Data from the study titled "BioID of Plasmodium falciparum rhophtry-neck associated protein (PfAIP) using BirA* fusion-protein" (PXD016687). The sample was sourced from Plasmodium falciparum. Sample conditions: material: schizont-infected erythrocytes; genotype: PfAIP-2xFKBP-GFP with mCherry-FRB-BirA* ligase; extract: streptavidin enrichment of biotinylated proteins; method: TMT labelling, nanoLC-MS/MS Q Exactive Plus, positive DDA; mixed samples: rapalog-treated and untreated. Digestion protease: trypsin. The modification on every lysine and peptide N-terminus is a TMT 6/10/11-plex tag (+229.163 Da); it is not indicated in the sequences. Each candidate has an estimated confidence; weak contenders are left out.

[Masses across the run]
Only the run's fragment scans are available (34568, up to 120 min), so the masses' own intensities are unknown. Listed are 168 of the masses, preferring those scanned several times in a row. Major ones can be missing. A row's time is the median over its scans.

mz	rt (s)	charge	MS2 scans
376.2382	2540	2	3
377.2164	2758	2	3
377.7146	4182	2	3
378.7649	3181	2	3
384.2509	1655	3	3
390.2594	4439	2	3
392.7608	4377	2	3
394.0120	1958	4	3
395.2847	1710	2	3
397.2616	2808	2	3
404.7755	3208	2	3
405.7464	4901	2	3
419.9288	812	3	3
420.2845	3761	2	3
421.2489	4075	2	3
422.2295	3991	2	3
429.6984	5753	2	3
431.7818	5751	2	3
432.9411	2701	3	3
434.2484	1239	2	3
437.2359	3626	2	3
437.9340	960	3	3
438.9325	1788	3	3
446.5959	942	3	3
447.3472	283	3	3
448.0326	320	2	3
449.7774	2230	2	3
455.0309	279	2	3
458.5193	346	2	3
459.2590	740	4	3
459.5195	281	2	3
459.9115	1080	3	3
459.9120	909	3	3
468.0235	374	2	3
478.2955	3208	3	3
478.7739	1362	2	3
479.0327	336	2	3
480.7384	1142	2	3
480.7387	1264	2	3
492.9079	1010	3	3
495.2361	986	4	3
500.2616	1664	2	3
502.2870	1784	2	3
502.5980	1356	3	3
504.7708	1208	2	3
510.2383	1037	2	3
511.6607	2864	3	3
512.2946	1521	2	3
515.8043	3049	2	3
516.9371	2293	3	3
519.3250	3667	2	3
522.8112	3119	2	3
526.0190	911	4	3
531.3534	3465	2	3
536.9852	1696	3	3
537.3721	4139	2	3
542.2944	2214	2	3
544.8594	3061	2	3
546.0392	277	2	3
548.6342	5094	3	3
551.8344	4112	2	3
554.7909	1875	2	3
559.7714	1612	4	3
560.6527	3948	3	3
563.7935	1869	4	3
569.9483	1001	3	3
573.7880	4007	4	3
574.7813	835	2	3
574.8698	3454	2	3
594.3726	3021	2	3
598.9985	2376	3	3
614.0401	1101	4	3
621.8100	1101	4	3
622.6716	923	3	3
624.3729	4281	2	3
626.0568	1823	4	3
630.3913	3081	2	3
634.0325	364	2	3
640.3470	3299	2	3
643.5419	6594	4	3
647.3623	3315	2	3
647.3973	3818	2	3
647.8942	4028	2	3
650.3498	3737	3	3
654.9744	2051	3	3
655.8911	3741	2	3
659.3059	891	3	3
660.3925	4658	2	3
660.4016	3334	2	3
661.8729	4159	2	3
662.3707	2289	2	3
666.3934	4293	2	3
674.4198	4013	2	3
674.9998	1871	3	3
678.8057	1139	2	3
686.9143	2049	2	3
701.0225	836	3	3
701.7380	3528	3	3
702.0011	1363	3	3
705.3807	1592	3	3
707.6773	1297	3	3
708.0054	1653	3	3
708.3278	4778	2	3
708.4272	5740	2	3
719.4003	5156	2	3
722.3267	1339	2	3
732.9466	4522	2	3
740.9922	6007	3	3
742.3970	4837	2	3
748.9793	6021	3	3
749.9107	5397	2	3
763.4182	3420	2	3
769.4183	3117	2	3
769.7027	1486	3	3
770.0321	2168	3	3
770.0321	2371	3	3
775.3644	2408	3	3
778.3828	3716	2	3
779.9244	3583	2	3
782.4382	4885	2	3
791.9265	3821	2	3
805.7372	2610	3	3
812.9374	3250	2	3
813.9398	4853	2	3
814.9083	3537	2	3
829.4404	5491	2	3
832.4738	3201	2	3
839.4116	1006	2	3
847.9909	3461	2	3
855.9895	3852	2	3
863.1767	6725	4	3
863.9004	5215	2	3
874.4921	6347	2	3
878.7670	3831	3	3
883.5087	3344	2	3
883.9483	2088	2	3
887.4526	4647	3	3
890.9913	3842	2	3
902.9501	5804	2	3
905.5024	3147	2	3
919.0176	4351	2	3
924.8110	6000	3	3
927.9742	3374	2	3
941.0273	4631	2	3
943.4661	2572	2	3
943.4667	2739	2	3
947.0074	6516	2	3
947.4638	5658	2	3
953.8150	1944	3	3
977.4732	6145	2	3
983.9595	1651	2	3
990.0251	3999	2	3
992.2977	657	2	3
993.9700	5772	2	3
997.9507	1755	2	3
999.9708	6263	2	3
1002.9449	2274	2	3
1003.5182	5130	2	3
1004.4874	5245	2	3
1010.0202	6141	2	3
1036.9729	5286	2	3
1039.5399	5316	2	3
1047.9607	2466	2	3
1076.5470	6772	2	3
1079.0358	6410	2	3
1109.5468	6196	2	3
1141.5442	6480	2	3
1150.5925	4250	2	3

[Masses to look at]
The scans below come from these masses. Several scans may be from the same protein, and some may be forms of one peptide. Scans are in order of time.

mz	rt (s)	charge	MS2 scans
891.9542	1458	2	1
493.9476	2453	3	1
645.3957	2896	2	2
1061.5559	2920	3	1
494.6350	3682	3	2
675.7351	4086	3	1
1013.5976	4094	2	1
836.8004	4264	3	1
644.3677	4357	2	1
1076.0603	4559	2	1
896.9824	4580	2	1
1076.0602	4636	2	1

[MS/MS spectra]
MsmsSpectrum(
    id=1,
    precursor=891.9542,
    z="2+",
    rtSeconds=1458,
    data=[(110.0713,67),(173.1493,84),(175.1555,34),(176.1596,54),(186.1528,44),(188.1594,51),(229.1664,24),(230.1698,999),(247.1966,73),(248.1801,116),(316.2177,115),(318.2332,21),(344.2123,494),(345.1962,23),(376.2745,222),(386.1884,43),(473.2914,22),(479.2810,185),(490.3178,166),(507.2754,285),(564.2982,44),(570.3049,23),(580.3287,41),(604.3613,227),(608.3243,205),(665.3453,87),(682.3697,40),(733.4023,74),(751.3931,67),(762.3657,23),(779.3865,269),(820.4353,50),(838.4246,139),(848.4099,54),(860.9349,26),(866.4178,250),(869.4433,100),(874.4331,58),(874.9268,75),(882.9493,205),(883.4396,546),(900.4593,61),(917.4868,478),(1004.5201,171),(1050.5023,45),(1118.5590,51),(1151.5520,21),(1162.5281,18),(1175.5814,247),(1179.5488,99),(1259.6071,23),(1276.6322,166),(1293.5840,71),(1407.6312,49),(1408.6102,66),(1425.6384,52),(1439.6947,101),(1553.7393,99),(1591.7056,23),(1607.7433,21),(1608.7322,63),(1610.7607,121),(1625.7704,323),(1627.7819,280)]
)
ID: NYTGNSPSENNK [99%]
Peaks accounted for: [(230.1698, "whole tag"), (316.2177, "a(1)"), (344.2123, "b(1)"), (376.2745, "y(1)"), (473.2914, "y(2)-17"), (479.2810, "a(2)"), (490.3178, "y(2)"), (507.2754, "b(2)"), (580.3287, "a(3)"), (604.3613, "y(3)"), (608.3243, "b(3)"), (665.3453, "b(4)"), (733.4023, "y(4)"), (751.3931, "a(5)"), (762.3657, "b(5)-17"), (779.3865, "b(5)"), (820.4353, "y(5)"), (838.4246, "a(6)"), (848.4099, "b(6)-18"), (866.4178, "b(6)"), (882.9493, "parent-18^2"), (883.4396, "parent-17^2"), (900.4593, "y(6)-17"), (917.4868, "y(6)"), (1004.5201, "y(7)"), (1050.5023, "b(8)"), (1118.5590, "y(8)"), (1151.5520, "a(9)"), (1162.5281, "b(9)-17"), (1175.5814, "y(9)"), (1179.5488, "b(9)"), (1259.6071, "y(10)-17"), (1276.6322, "y(10)"), (1293.5840, "b(10)"), (1407.6312, "b(11)"), (1439.6947, "y(11)")]

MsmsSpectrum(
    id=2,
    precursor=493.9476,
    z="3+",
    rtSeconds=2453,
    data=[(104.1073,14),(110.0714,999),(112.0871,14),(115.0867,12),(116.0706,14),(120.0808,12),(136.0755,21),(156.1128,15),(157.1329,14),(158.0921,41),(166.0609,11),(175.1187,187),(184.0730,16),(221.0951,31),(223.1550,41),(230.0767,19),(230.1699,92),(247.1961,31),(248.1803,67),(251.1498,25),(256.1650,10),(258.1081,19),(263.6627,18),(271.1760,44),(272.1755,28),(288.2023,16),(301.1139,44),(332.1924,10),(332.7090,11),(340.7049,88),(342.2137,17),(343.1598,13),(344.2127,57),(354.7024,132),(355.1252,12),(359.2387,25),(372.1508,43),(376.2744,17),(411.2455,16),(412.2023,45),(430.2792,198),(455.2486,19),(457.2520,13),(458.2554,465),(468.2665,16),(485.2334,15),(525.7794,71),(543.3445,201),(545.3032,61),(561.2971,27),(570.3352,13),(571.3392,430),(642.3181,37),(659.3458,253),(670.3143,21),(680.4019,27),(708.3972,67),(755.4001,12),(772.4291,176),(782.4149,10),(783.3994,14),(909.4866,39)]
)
ID: NNIHINDAAIR [99%]
Peaks accounted for: [(110.0714, "H immonium"), (112.0871, "R-17 immonium"), (158.0921, "y(1)-17"), (175.1187, "y(1)"), (223.1550, "internal-IH-28"), (230.0767, "internal-ND"), (230.1699, "whole tag"), (251.1498, "internal-IH"), (256.1650, "internal-AAI"), (258.1081, "internal-DAA"), (271.1760, "y(2)-17"), (288.2023, "y(2)"), (301.1139, "internal-NDA"), (342.2137, "y(3)-17"), (343.1598, "internal-IND"), (344.2127, "b(1)"), (354.7024, "b(4)^2"), (359.2387, "y(3)"), (372.1508, "internal-NDAA"), (411.2455, "b(5)^2"), (430.2792, "y(4)"), (455.2486, "y(8)^2"), (458.2554, "b(2)"), (468.2665, "b(6)^2"), (525.7794, "b(7)^2"), (543.3445, "a(3)"), (545.3032, "y(5)"), (561.2971, "b(8)^2"), (571.3392, "b(3)"), (642.3181, "y(6)-17"), (659.3458, "y(6)"), (680.4019, "a(4)"), (708.3972, "b(4)"), (755.4001, "y(7)-17"), (772.4291, "y(7)"), (909.4866, "y(8)")]

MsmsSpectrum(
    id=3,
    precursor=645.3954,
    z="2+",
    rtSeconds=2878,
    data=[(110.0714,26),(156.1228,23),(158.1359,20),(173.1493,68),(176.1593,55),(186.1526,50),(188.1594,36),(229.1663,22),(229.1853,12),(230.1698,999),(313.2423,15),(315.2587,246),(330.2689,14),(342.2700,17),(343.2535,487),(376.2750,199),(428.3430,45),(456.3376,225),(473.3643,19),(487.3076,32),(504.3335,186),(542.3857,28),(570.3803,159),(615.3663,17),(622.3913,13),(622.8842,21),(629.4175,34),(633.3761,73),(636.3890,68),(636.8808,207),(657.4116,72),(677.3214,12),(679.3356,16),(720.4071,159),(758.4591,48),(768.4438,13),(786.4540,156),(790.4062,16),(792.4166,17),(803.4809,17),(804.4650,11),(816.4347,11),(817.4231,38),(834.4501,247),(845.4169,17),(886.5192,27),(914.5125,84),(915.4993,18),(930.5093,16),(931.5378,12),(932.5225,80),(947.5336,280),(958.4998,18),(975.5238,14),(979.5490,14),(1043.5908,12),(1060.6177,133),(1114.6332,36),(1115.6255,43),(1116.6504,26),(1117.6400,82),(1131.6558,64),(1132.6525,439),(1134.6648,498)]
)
ID: LLNSEQK [99%]
Peaks accounted for: [(230.1698, "whole tag"), (315.2587, "a(1)"), (343.2535, "b(1)"), (376.2750, "y(1)"), (428.3430, "a(2)"), (456.3376, "b(2)"), (487.3076, "y(2)-17"), (504.3335, "y(2)"), (542.3857, "a(3)"), (570.3803, "b(3)"), (615.3663, "y(3)-18"), (629.4175, "a(4)"), (633.3761, "y(3)"), (636.3890, "parent-18^2"), (636.8808, "parent-17^2"), (657.4116, "b(4)"), (720.4071, "y(4)"), (758.4591, "a(5)"), (768.4438, "b(5)-18"), (786.4540, "b(5)"), (816.4347, "y(5)-18"), (817.4231, "y(5)-17"), (834.4501, "y(5)"), (886.5192, "a(6)"), (914.5125, "b(6)"), (930.5093, "y(6)-17"), (947.5336, "y(6)")]

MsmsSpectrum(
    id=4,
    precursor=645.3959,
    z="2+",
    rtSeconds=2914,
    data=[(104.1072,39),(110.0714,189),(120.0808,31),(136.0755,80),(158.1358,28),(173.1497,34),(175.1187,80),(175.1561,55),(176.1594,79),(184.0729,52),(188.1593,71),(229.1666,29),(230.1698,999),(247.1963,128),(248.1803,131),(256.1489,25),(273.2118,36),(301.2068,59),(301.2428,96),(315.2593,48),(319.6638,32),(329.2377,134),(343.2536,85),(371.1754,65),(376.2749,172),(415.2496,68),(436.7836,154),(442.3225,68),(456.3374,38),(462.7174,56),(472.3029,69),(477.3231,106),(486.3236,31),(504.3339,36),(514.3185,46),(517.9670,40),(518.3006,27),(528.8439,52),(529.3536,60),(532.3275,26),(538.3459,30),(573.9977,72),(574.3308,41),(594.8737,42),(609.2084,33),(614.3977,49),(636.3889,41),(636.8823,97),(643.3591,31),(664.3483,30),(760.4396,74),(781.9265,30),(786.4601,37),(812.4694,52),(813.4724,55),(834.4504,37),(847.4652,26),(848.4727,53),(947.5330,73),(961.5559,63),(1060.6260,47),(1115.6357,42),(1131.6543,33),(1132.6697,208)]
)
Same precursor as scan 3. Shared peaks include scan 3's b(1), b(2), b(5), y(1), y(2), y(5) and y(6).
ID: LLNSEQK [80%]
Peaks accounted for: [(230.1698, "whole tag"), (315.2593, "a(1)"), (343.2536, "b(1)"), (376.2749, "y(1)"), (456.3374, "b(2)"), (486.3236, "y(2)-18"), (504.3339, "y(2)"), (636.3889, "parent-18^2"), (636.8823, "parent-17^2"), (786.4601, "b(5)"), (834.4504, "y(5)"), (947.5330, "y(6)")]

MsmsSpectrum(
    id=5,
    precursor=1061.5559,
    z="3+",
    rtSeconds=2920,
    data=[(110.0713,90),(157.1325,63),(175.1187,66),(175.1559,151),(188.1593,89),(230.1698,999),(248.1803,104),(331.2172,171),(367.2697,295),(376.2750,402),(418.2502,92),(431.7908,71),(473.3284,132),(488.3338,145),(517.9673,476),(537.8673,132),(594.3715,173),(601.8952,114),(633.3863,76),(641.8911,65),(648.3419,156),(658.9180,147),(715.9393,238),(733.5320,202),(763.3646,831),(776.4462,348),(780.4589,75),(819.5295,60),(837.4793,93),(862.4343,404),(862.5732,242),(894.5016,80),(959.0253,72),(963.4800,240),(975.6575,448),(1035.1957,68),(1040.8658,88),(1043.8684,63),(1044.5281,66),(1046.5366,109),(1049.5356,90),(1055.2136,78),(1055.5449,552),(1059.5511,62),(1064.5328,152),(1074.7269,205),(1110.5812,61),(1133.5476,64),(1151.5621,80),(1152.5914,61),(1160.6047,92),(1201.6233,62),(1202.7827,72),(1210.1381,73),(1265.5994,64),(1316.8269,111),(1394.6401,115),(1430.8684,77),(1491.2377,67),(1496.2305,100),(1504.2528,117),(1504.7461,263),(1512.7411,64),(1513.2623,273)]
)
ID: TSTEDVTTSNENNENNQVLEKK picked at isotope +1 [99%]
Peaks accounted for: [(230.1698, "whole tag"), (331.2172, "b(1)"), (367.2697, "y(2)^2"), (376.2750, "y(1)"), (418.2502, "b(2)"), (431.7908, "y(3)^2"), (488.3338, "y(4)^2"), (537.8673, "y(5)^2"), (601.8952, "y(6)^2"), (648.3419, "b(4)"), (658.9180, "y(7)^2"), (715.9393, "y(8)^2"), (733.5320, "y(2)"), (763.3646, "b(5)"), (780.4589, "y(9)^2"), (837.4793, "y(10)^2"), (862.4343, "b(6)"), (862.5732, "y(3)"), (894.5016, "y(11)^2"), (959.0253, "y(12)^2"), (963.4800, "b(7)"), (975.6575, "y(4)"), (1055.2136, "parent-18^3"), (1055.5449, "parent-17^3"), (1059.5511, "y(14)^2"), (1064.5328, "b(8)"), (1074.7269, "y(5)"), (1133.5476, "b(9)-18"), (1151.5621, "b(9)"), (1160.6047, "y(16)^2"), (1201.6233, "y(17)-17^2"), (1202.7827, "y(6)"), (1210.1381, "y(17)^2"), (1265.5994, "b(10)"), (1316.8269, "y(7)"), (1394.6401, "b(11)"), (1430.8684, "y(8)")]

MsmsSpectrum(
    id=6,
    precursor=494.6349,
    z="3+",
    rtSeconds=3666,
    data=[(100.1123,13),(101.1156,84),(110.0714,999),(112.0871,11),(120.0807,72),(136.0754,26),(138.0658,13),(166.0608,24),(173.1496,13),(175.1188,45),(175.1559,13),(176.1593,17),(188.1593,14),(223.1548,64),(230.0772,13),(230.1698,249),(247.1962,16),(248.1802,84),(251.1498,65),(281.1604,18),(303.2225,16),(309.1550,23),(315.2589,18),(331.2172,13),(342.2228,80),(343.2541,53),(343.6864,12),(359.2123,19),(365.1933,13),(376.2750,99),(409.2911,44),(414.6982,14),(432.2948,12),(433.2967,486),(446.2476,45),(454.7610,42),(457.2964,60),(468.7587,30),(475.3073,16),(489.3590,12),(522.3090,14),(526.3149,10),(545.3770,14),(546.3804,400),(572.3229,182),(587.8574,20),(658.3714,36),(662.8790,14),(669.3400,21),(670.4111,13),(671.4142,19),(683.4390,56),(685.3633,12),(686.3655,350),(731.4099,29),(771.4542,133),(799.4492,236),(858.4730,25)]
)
ID: LNDNLHLGK [99%]
Peaks accounted for: [(110.0714, "H immonium"), (223.1548, "internal-LH-28"), (230.0772, "internal-ND"), (230.1698, "whole tag"), (251.1498, "internal-LH"), (315.2589, "a(1)"), (342.2228, "y(4)^2"), (343.2541, "b(1)"), (365.1933, "internal-NLH"), (376.2750, "y(1)"), (433.2967, "y(2)"), (457.2964, "b(2)"), (468.7587, "b(6)^2"), (546.3804, "y(3)"), (572.3229, "b(3)"), (658.3714, "a(4)"), (669.3400, "b(4)-17"), (683.4390, "y(4)"), (686.3655, "b(4)"), (771.4542, "a(5)"), (799.4492, "b(5)")]

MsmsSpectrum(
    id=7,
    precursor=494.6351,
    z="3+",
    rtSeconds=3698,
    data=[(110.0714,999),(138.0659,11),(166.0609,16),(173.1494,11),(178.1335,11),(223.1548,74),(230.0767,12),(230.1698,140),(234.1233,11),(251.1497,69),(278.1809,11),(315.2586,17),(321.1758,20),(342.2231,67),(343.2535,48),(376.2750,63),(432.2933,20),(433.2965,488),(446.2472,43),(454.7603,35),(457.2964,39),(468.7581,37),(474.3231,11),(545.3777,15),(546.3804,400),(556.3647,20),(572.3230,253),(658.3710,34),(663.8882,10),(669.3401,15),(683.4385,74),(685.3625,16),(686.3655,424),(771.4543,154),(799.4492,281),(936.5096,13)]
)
The same precursor as scan 6. The peaks in common include scan 6's b(4), b(5), b(6)^2, y(1), y(2), y(3), y(4) and y(4)^2.
ID: LNDNLHLGK [99%]
Peaks accounted for: [(110.0714, "H immonium"), (223.1548, "internal-LH-28"), (230.0767, "internal-ND"), (230.1698, "whole tag"), (251.1497, "internal-LH"), (315.2586, "a(1)"), (342.2231, "y(4)^2"), (343.2535, "b(1)"), (376.2750, "y(1)"), (433.2965, "y(2)"), (457.2964, "b(2)"), (468.7581, "b(6)^2"), (546.3804, "y(3)"), (572.3230, "b(3)"), (658.3710, "a(4)"), (669.3401, "b(4)-17"), (683.4385, "y(4)"), (686.3655, "b(4)"), (771.4543, "a(5)"), (799.4492, "b(5)"), (936.5096, "b(6)")]

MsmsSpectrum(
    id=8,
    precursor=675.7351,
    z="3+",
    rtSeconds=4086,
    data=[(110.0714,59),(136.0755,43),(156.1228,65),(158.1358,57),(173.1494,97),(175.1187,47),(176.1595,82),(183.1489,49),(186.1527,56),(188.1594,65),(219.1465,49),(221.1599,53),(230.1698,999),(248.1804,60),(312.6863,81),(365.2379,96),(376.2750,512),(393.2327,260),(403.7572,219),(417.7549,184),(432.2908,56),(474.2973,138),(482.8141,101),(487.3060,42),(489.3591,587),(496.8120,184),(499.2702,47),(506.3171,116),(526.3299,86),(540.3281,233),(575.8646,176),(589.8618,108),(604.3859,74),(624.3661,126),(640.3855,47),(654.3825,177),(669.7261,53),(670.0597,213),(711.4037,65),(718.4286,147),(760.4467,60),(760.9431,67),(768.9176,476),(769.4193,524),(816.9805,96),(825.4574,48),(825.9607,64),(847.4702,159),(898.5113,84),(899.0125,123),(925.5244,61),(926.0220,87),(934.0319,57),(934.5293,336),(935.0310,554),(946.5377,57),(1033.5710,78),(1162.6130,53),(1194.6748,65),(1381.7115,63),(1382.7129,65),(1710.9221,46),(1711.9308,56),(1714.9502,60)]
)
ID: YIKESVENDIK [99%]
Peaks accounted for: [(136.0755, "Y immonium"), (230.1698, "whole tag"), (365.2379, "a(1)"), (376.2750, "y(1)"), (393.2327, "b(1)"), (432.2908, "b(3)^2"), (487.3060, "internal-KE"), (489.3591, "y(2)"), (496.8120, "b(4)^2"), (506.3171, "b(2)"), (540.3281, "b(5)^2"), (589.8618, "b(6)^2"), (604.3859, "y(3)"), (654.3825, "b(7)^2"), (669.7261, "parent-18^3"), (670.0597, "parent-17^3"), (711.4037, "b(8)^2"), (718.4286, "y(4)"), (768.9176, "b(9)^2"), (769.4193, "b(9)^2 isotope"), (816.9805, "y(10)^2"), (825.4574, "b(10)^2"), (825.9607, "b(10)^2 isotope"), (847.4702, "y(5)"), (946.5377, "y(6)"), (1033.5710, "y(7)"), (1162.6130, "y(8)")]

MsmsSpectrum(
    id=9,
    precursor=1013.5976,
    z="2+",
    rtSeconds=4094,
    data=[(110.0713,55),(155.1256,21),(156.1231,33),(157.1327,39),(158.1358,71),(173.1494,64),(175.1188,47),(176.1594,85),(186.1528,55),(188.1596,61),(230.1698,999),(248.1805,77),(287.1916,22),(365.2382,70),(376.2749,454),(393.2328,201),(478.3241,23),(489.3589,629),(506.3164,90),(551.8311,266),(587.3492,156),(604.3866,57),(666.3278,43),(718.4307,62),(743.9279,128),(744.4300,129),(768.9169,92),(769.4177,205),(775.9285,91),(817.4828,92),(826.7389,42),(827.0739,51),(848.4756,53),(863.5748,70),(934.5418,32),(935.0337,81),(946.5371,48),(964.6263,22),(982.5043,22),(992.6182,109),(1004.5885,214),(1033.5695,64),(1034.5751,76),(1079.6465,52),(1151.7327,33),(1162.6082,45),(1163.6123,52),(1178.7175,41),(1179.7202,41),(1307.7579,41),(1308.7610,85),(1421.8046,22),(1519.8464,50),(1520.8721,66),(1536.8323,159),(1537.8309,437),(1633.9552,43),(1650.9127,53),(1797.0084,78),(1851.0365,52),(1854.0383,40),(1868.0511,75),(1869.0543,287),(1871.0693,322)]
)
ID: YIKESVENDIK picked at isotope +1 [99%]
Peaks accounted for: [(230.1698, "whole tag"), (365.2382, "a(1)"), (376.2749, "y(1)"), (393.2328, "b(1)"), (478.3241, "a(2)"), (489.3589, "y(2)"), (506.3164, "b(2)"), (604.3866, "y(3)"), (718.4307, "y(4)"), (768.9169, "b(9)^2"), (769.4177, "b(9)^2 isotope"), (863.5748, "b(3)"), (946.5371, "y(6)"), (964.6263, "a(4)"), (992.6182, "b(4)"), (1004.5885, "parent-17^2"), (1033.5695, "y(7)"), (1034.5751, "y(7) isotope"), (1079.6465, "b(5)"), (1162.6082, "y(8)"), (1163.6123, "y(8) isotope"), (1178.7175, "b(6)"), (1179.7202, "b(6) isotope"), (1307.7579, "b(7)"), (1308.7610, "b(7) isotope"), (1421.8046, "b(8)"), (1536.8323, "b(9)"), (1537.8309, "b(9) isotope")]

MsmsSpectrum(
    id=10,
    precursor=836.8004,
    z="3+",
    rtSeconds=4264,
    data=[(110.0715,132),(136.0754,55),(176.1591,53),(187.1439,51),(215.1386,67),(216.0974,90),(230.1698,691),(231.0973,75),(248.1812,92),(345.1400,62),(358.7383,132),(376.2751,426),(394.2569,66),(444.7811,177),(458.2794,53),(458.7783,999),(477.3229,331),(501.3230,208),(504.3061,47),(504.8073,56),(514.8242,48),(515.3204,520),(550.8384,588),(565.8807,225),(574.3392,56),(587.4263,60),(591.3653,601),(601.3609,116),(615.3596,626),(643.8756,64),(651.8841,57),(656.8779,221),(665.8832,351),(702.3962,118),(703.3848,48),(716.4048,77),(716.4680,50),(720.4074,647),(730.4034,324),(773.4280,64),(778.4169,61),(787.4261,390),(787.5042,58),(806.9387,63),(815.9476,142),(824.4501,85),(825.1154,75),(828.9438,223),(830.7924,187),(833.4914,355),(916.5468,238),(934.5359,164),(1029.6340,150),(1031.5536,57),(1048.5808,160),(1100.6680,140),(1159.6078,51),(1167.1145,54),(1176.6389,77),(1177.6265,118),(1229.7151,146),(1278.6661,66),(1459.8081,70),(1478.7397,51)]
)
ID: KEAEIAETENTLENTK picked at isotope +1 [99%]
Peaks accounted for: [(187.1439, "internal-TL-28"), (215.1386, "internal-TL"), (216.0974, "internal-NT"), (230.1698, "whole tag"), (231.0973, "internal-ET"), (345.1400, "internal-TEN"), (358.7383, "b(2)^2"), (376.2751, "y(1)"), (394.2569, "b(3)^2"), (458.7783, "b(4)^2"), (477.3229, "y(2)"), (515.3204, "b(5)^2"), (550.8384, "b(6)^2"), (574.3392, "y(3)-17"), (587.4263, "b(1)"), (591.3653, "y(3)"), (615.3596, "b(7)^2"), (656.8779, "b(8)-18^2"), (665.8832, "b(8)^2"), (702.3962, "y(4)-18"), (703.3848, "y(4)-17"), (716.4680, "b(2)"), (720.4074, "y(4)"), (730.4034, "b(9)^2"), (778.4169, "b(10)-18^2"), (787.4261, "b(10)^2"), (787.5042, "b(3)"), (828.9438, "b(11)-18^2"), (830.7924, "parent-17^3"), (833.4914, "y(5)"), (916.5468, "b(4)"), (934.5359, "y(6)"), (1029.6340, "b(5)"), (1031.5536, "y(7)-17"), (1048.5808, "y(7)"), (1100.6680, "b(6)"), (1159.6078, "y(8)-18"), (1177.6265, "y(8)"), (1229.7151, "b(7)"), (1278.6661, "y(9)"), (1459.8081, "b(9)"), (1478.7397, "y(11)")]

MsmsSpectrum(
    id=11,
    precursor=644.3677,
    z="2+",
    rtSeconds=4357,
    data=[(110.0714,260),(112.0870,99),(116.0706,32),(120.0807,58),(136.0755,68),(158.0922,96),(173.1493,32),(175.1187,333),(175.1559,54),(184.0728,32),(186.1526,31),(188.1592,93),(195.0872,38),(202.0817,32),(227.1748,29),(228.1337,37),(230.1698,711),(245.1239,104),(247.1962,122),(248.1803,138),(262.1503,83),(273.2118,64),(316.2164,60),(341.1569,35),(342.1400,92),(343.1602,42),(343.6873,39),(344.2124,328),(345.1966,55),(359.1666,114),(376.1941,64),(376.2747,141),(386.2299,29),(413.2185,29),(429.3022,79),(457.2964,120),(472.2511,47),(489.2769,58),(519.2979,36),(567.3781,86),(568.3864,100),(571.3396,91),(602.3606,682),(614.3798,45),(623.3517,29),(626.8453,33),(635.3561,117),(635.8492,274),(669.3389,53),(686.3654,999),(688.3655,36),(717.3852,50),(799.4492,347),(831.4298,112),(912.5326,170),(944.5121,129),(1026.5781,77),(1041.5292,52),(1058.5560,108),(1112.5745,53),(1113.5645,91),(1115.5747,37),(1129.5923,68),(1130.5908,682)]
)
ID: NLNDILNSR [75%]; or NLNDIINSR [20%]
Mass alone cannot separate the I and L versions.
Fragments explained for the first candidate: [(112.0870, "R-17 immonium"), (158.0922, "y(1)-17"), (175.1187, "y(1)"), (184.0728, "internal-NS-18"), (202.0817, "internal-NS"), (227.1748, "internal-IL"), (228.1337, "internal-LN"), (230.1698, "whole tag"), (245.1239, "y(2)-17"), (262.1503, "y(2)"), (316.2164, "a(1)"), (343.1602, "internal-LND"), (344.2124, "b(1)"), (359.1666, "y(3)-17"), (376.1941, "y(3)"), (429.3022, "a(2)"), (457.2964, "b(2)"), (472.2511, "y(4)-17"), (489.2769, "y(4)"), (571.3396, "b(3)"), (602.3606, "y(5)"), (635.3561, "parent-18^2"), (635.8492, "parent-17^2"), (669.3389, "b(4)-17"), (686.3654, "b(4)"), (717.3852, "y(6)"), (799.4492, "b(5)"), (831.4298, "y(7)"), (912.5326, "b(6)"), (944.5121, "y(8)"), (1026.5781, "b(7)")]

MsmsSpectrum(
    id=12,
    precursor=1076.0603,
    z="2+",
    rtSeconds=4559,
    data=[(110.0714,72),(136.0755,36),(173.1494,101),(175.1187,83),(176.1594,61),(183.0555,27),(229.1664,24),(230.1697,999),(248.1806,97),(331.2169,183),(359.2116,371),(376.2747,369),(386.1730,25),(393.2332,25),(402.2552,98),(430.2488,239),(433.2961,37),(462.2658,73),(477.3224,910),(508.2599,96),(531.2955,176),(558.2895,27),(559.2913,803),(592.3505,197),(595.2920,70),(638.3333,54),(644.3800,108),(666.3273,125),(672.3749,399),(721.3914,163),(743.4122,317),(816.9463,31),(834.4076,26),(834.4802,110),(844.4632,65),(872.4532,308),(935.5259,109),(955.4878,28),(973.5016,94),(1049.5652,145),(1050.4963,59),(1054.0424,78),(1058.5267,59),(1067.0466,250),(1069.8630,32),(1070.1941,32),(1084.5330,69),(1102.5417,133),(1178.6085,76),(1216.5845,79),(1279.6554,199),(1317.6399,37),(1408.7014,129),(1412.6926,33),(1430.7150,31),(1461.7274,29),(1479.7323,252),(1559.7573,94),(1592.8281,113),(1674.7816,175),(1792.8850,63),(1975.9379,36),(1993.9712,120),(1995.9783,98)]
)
ID: EAEIAETENTLEN(+0.98)TK [99%]
Peaks accounted for: [(230.1697, "whole tag"), (331.2169, "a(1)"), (359.2116, "b(1)"), (376.2747, "y(1)"), (402.2552, "a(2)"), (430.2488, "b(2)"), (477.3224, "y(2)"), (531.2955, "a(3)"), (559.2913, "b(3)"), (592.3505, "y(3)"), (644.3800, "a(4)"), (672.3749, "b(4)"), (721.3914, "y(4)"), (743.4122, "b(5)"), (834.4802, "y(5)"), (844.4632, "a(6)"), (872.4532, "b(6)"), (935.5259, "y(6)"), (955.4878, "b(7)-18"), (973.5016, "b(7)"), (1049.5652, "y(7)"), (1067.0466, "parent-18^2"), (1084.5330, "b(8)-18"), (1102.5417, "b(8)"), (1178.6085, "y(8)"), (1216.5845, "b(9)"), (1279.6554, "y(9)"), (1317.6399, "b(10)"), (1408.7014, "y(10)"), (1430.7150, "b(11)"), (1461.7274, "y(11)-18"), (1479.7323, "y(11)"), (1559.7573, "b(12)"), (1592.8281, "y(12)"), (1674.7816, "b(13)"), (1792.8850, "y(14)")]

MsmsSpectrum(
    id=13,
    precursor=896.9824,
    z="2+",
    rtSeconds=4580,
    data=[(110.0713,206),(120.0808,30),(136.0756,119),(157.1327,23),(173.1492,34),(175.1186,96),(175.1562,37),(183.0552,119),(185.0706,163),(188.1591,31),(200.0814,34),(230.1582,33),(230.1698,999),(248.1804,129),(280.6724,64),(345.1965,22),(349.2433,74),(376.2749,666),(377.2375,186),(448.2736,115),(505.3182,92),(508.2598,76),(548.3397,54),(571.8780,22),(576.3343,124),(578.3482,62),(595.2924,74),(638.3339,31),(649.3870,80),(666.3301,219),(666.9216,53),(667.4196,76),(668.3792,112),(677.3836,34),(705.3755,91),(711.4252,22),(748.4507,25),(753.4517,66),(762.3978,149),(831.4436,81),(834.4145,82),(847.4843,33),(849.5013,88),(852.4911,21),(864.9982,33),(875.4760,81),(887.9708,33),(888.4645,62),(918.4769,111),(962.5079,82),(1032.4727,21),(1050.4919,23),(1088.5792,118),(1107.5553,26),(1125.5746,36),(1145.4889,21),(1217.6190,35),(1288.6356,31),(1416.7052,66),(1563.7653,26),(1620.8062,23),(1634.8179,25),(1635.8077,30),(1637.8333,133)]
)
ID: FAQEGISYYEK [99%]
Peaks accounted for: [(120.0808, "F immonium"), (136.0756, "Y immonium"), (230.1698, "whole tag"), (349.2433, "a(1)"), (376.2749, "y(1)"), (377.2375, "b(1)"), (448.2736, "b(2)"), (505.3182, "y(2)"), (548.3397, "a(3)"), (576.3343, "b(3)"), (668.3792, "y(3)"), (677.3836, "a(4)"), (705.3755, "b(4)"), (762.3978, "b(5)"), (831.4436, "y(4)"), (847.4843, "a(6)"), (875.4760, "b(6)"), (887.9708, "parent-18^2"), (888.4645, "parent-17^2"), (918.4769, "y(5)"), (962.5079, "b(7)"), (1088.5792, "y(7)"), (1107.5553, "b(8)-18"), (1125.5746, "b(8)"), (1217.6190, "y(8)"), (1288.6356, "b(9)"), (1416.7052, "y(10)")]

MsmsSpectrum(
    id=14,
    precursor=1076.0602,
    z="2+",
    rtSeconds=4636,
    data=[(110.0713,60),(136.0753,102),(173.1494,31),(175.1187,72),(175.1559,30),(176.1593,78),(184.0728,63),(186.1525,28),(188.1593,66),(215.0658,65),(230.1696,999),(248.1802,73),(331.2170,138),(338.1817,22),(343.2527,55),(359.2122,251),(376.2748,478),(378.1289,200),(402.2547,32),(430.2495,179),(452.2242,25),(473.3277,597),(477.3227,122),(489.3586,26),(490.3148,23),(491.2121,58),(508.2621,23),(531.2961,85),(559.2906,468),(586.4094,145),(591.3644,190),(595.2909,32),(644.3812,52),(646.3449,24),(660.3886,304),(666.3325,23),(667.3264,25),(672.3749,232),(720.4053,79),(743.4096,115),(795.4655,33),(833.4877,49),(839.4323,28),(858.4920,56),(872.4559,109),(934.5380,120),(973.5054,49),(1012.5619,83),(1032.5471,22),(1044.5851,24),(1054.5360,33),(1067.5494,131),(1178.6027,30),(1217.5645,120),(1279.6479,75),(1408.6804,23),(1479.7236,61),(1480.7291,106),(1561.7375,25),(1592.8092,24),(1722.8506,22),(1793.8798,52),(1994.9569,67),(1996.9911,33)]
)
Same precursor as scan 12. A modification may sit on another residue here, which would move the fragments between the two sites. The peaks in common include scan 12's b(7), y(1), y(2), y(8), y(9), y(10), y(11) and y(12).
ID: EAEIAETEN(+0.98)TLENTK [99%]
Peaks accounted for: [(230.1696, "whole tag"), (331.2170, "a(1)"), (359.2122, "b(1)"), (376.2748, "y(1)"), (402.2547, "a(2)"), (430.2495, "b(2)"), (477.3227, "y(2)"), (531.2961, "a(3)"), (559.2906, "b(3)"), (591.3644, "y(3)"), (644.3812, "a(4)"), (672.3749, "b(4)"), (720.4053, "y(4)"), (743.4096, "b(5)"), (833.4877, "y(5)"), (872.4559, "b(6)"), (934.5380, "y(6)"), (973.5054, "b(7)"), (1032.5471, "y(7)-17"), (1067.5494, "parent-17^2"), (1178.6027, "y(8)"), (1217.5645, "b(9)"), (1279.6479, "y(9)"), (1408.6804, "y(10)"), (1479.7236, "y(11)"), (1480.7291, "y(11) isotope"), (1592.8092, "y(12)")]

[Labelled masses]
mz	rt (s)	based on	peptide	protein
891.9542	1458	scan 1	NYTGNSPSENNK	MSP1
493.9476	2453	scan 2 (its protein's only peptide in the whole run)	NNIHINDAAIR	UBX domain-containing protein, putative (Q8I2H1) (rests on one peptide)
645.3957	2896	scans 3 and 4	LLNSEQK	MSP1
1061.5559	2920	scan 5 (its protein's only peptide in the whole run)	TSTEDVTTSNENNENNQVLEKK picked at isotope +1	UBX domain-containing protein, putative (Q8I2H1) (rests on one peptide)
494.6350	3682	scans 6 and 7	LNDNLHLGK	MSP1
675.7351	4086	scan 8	YIKESVENDIK	MSP1
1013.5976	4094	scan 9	YIKESVENDIK picked at isotope +1	MSP1
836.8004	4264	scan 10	KEAEIAETENTLENTK picked at isotope +1	MSP1
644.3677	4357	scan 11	NLNDILNSR (I or L uncertain)	MSP1
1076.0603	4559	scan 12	EAEIAETENTLEN(+0.98)TK	MSP1
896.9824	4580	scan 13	FAQEGISYYEK	MSP1
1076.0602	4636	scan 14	EAEIAETEN(+0.98)TLENTK	MSP1

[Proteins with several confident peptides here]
- Scans 1, 3, 6, 7, 8, 9, 10, 11, 12, 13 and 14: 8 peptides of Merozoite surface protein 1 (MSP1, Q8I0U8). These scans cover residues 1117-1132, 1182-1190, 1215-1226, 1372-1380, 1414-1420 and 1429-1450 of its 1720 residues. Scan 4 may belong here too.
- Scans 2 and 5: 2 peptides of UBX domain-containing protein, putative (PF3D7_0934700, Q8I2H1). These scans cover residues 46-67 and 100-110 of its 531 residues.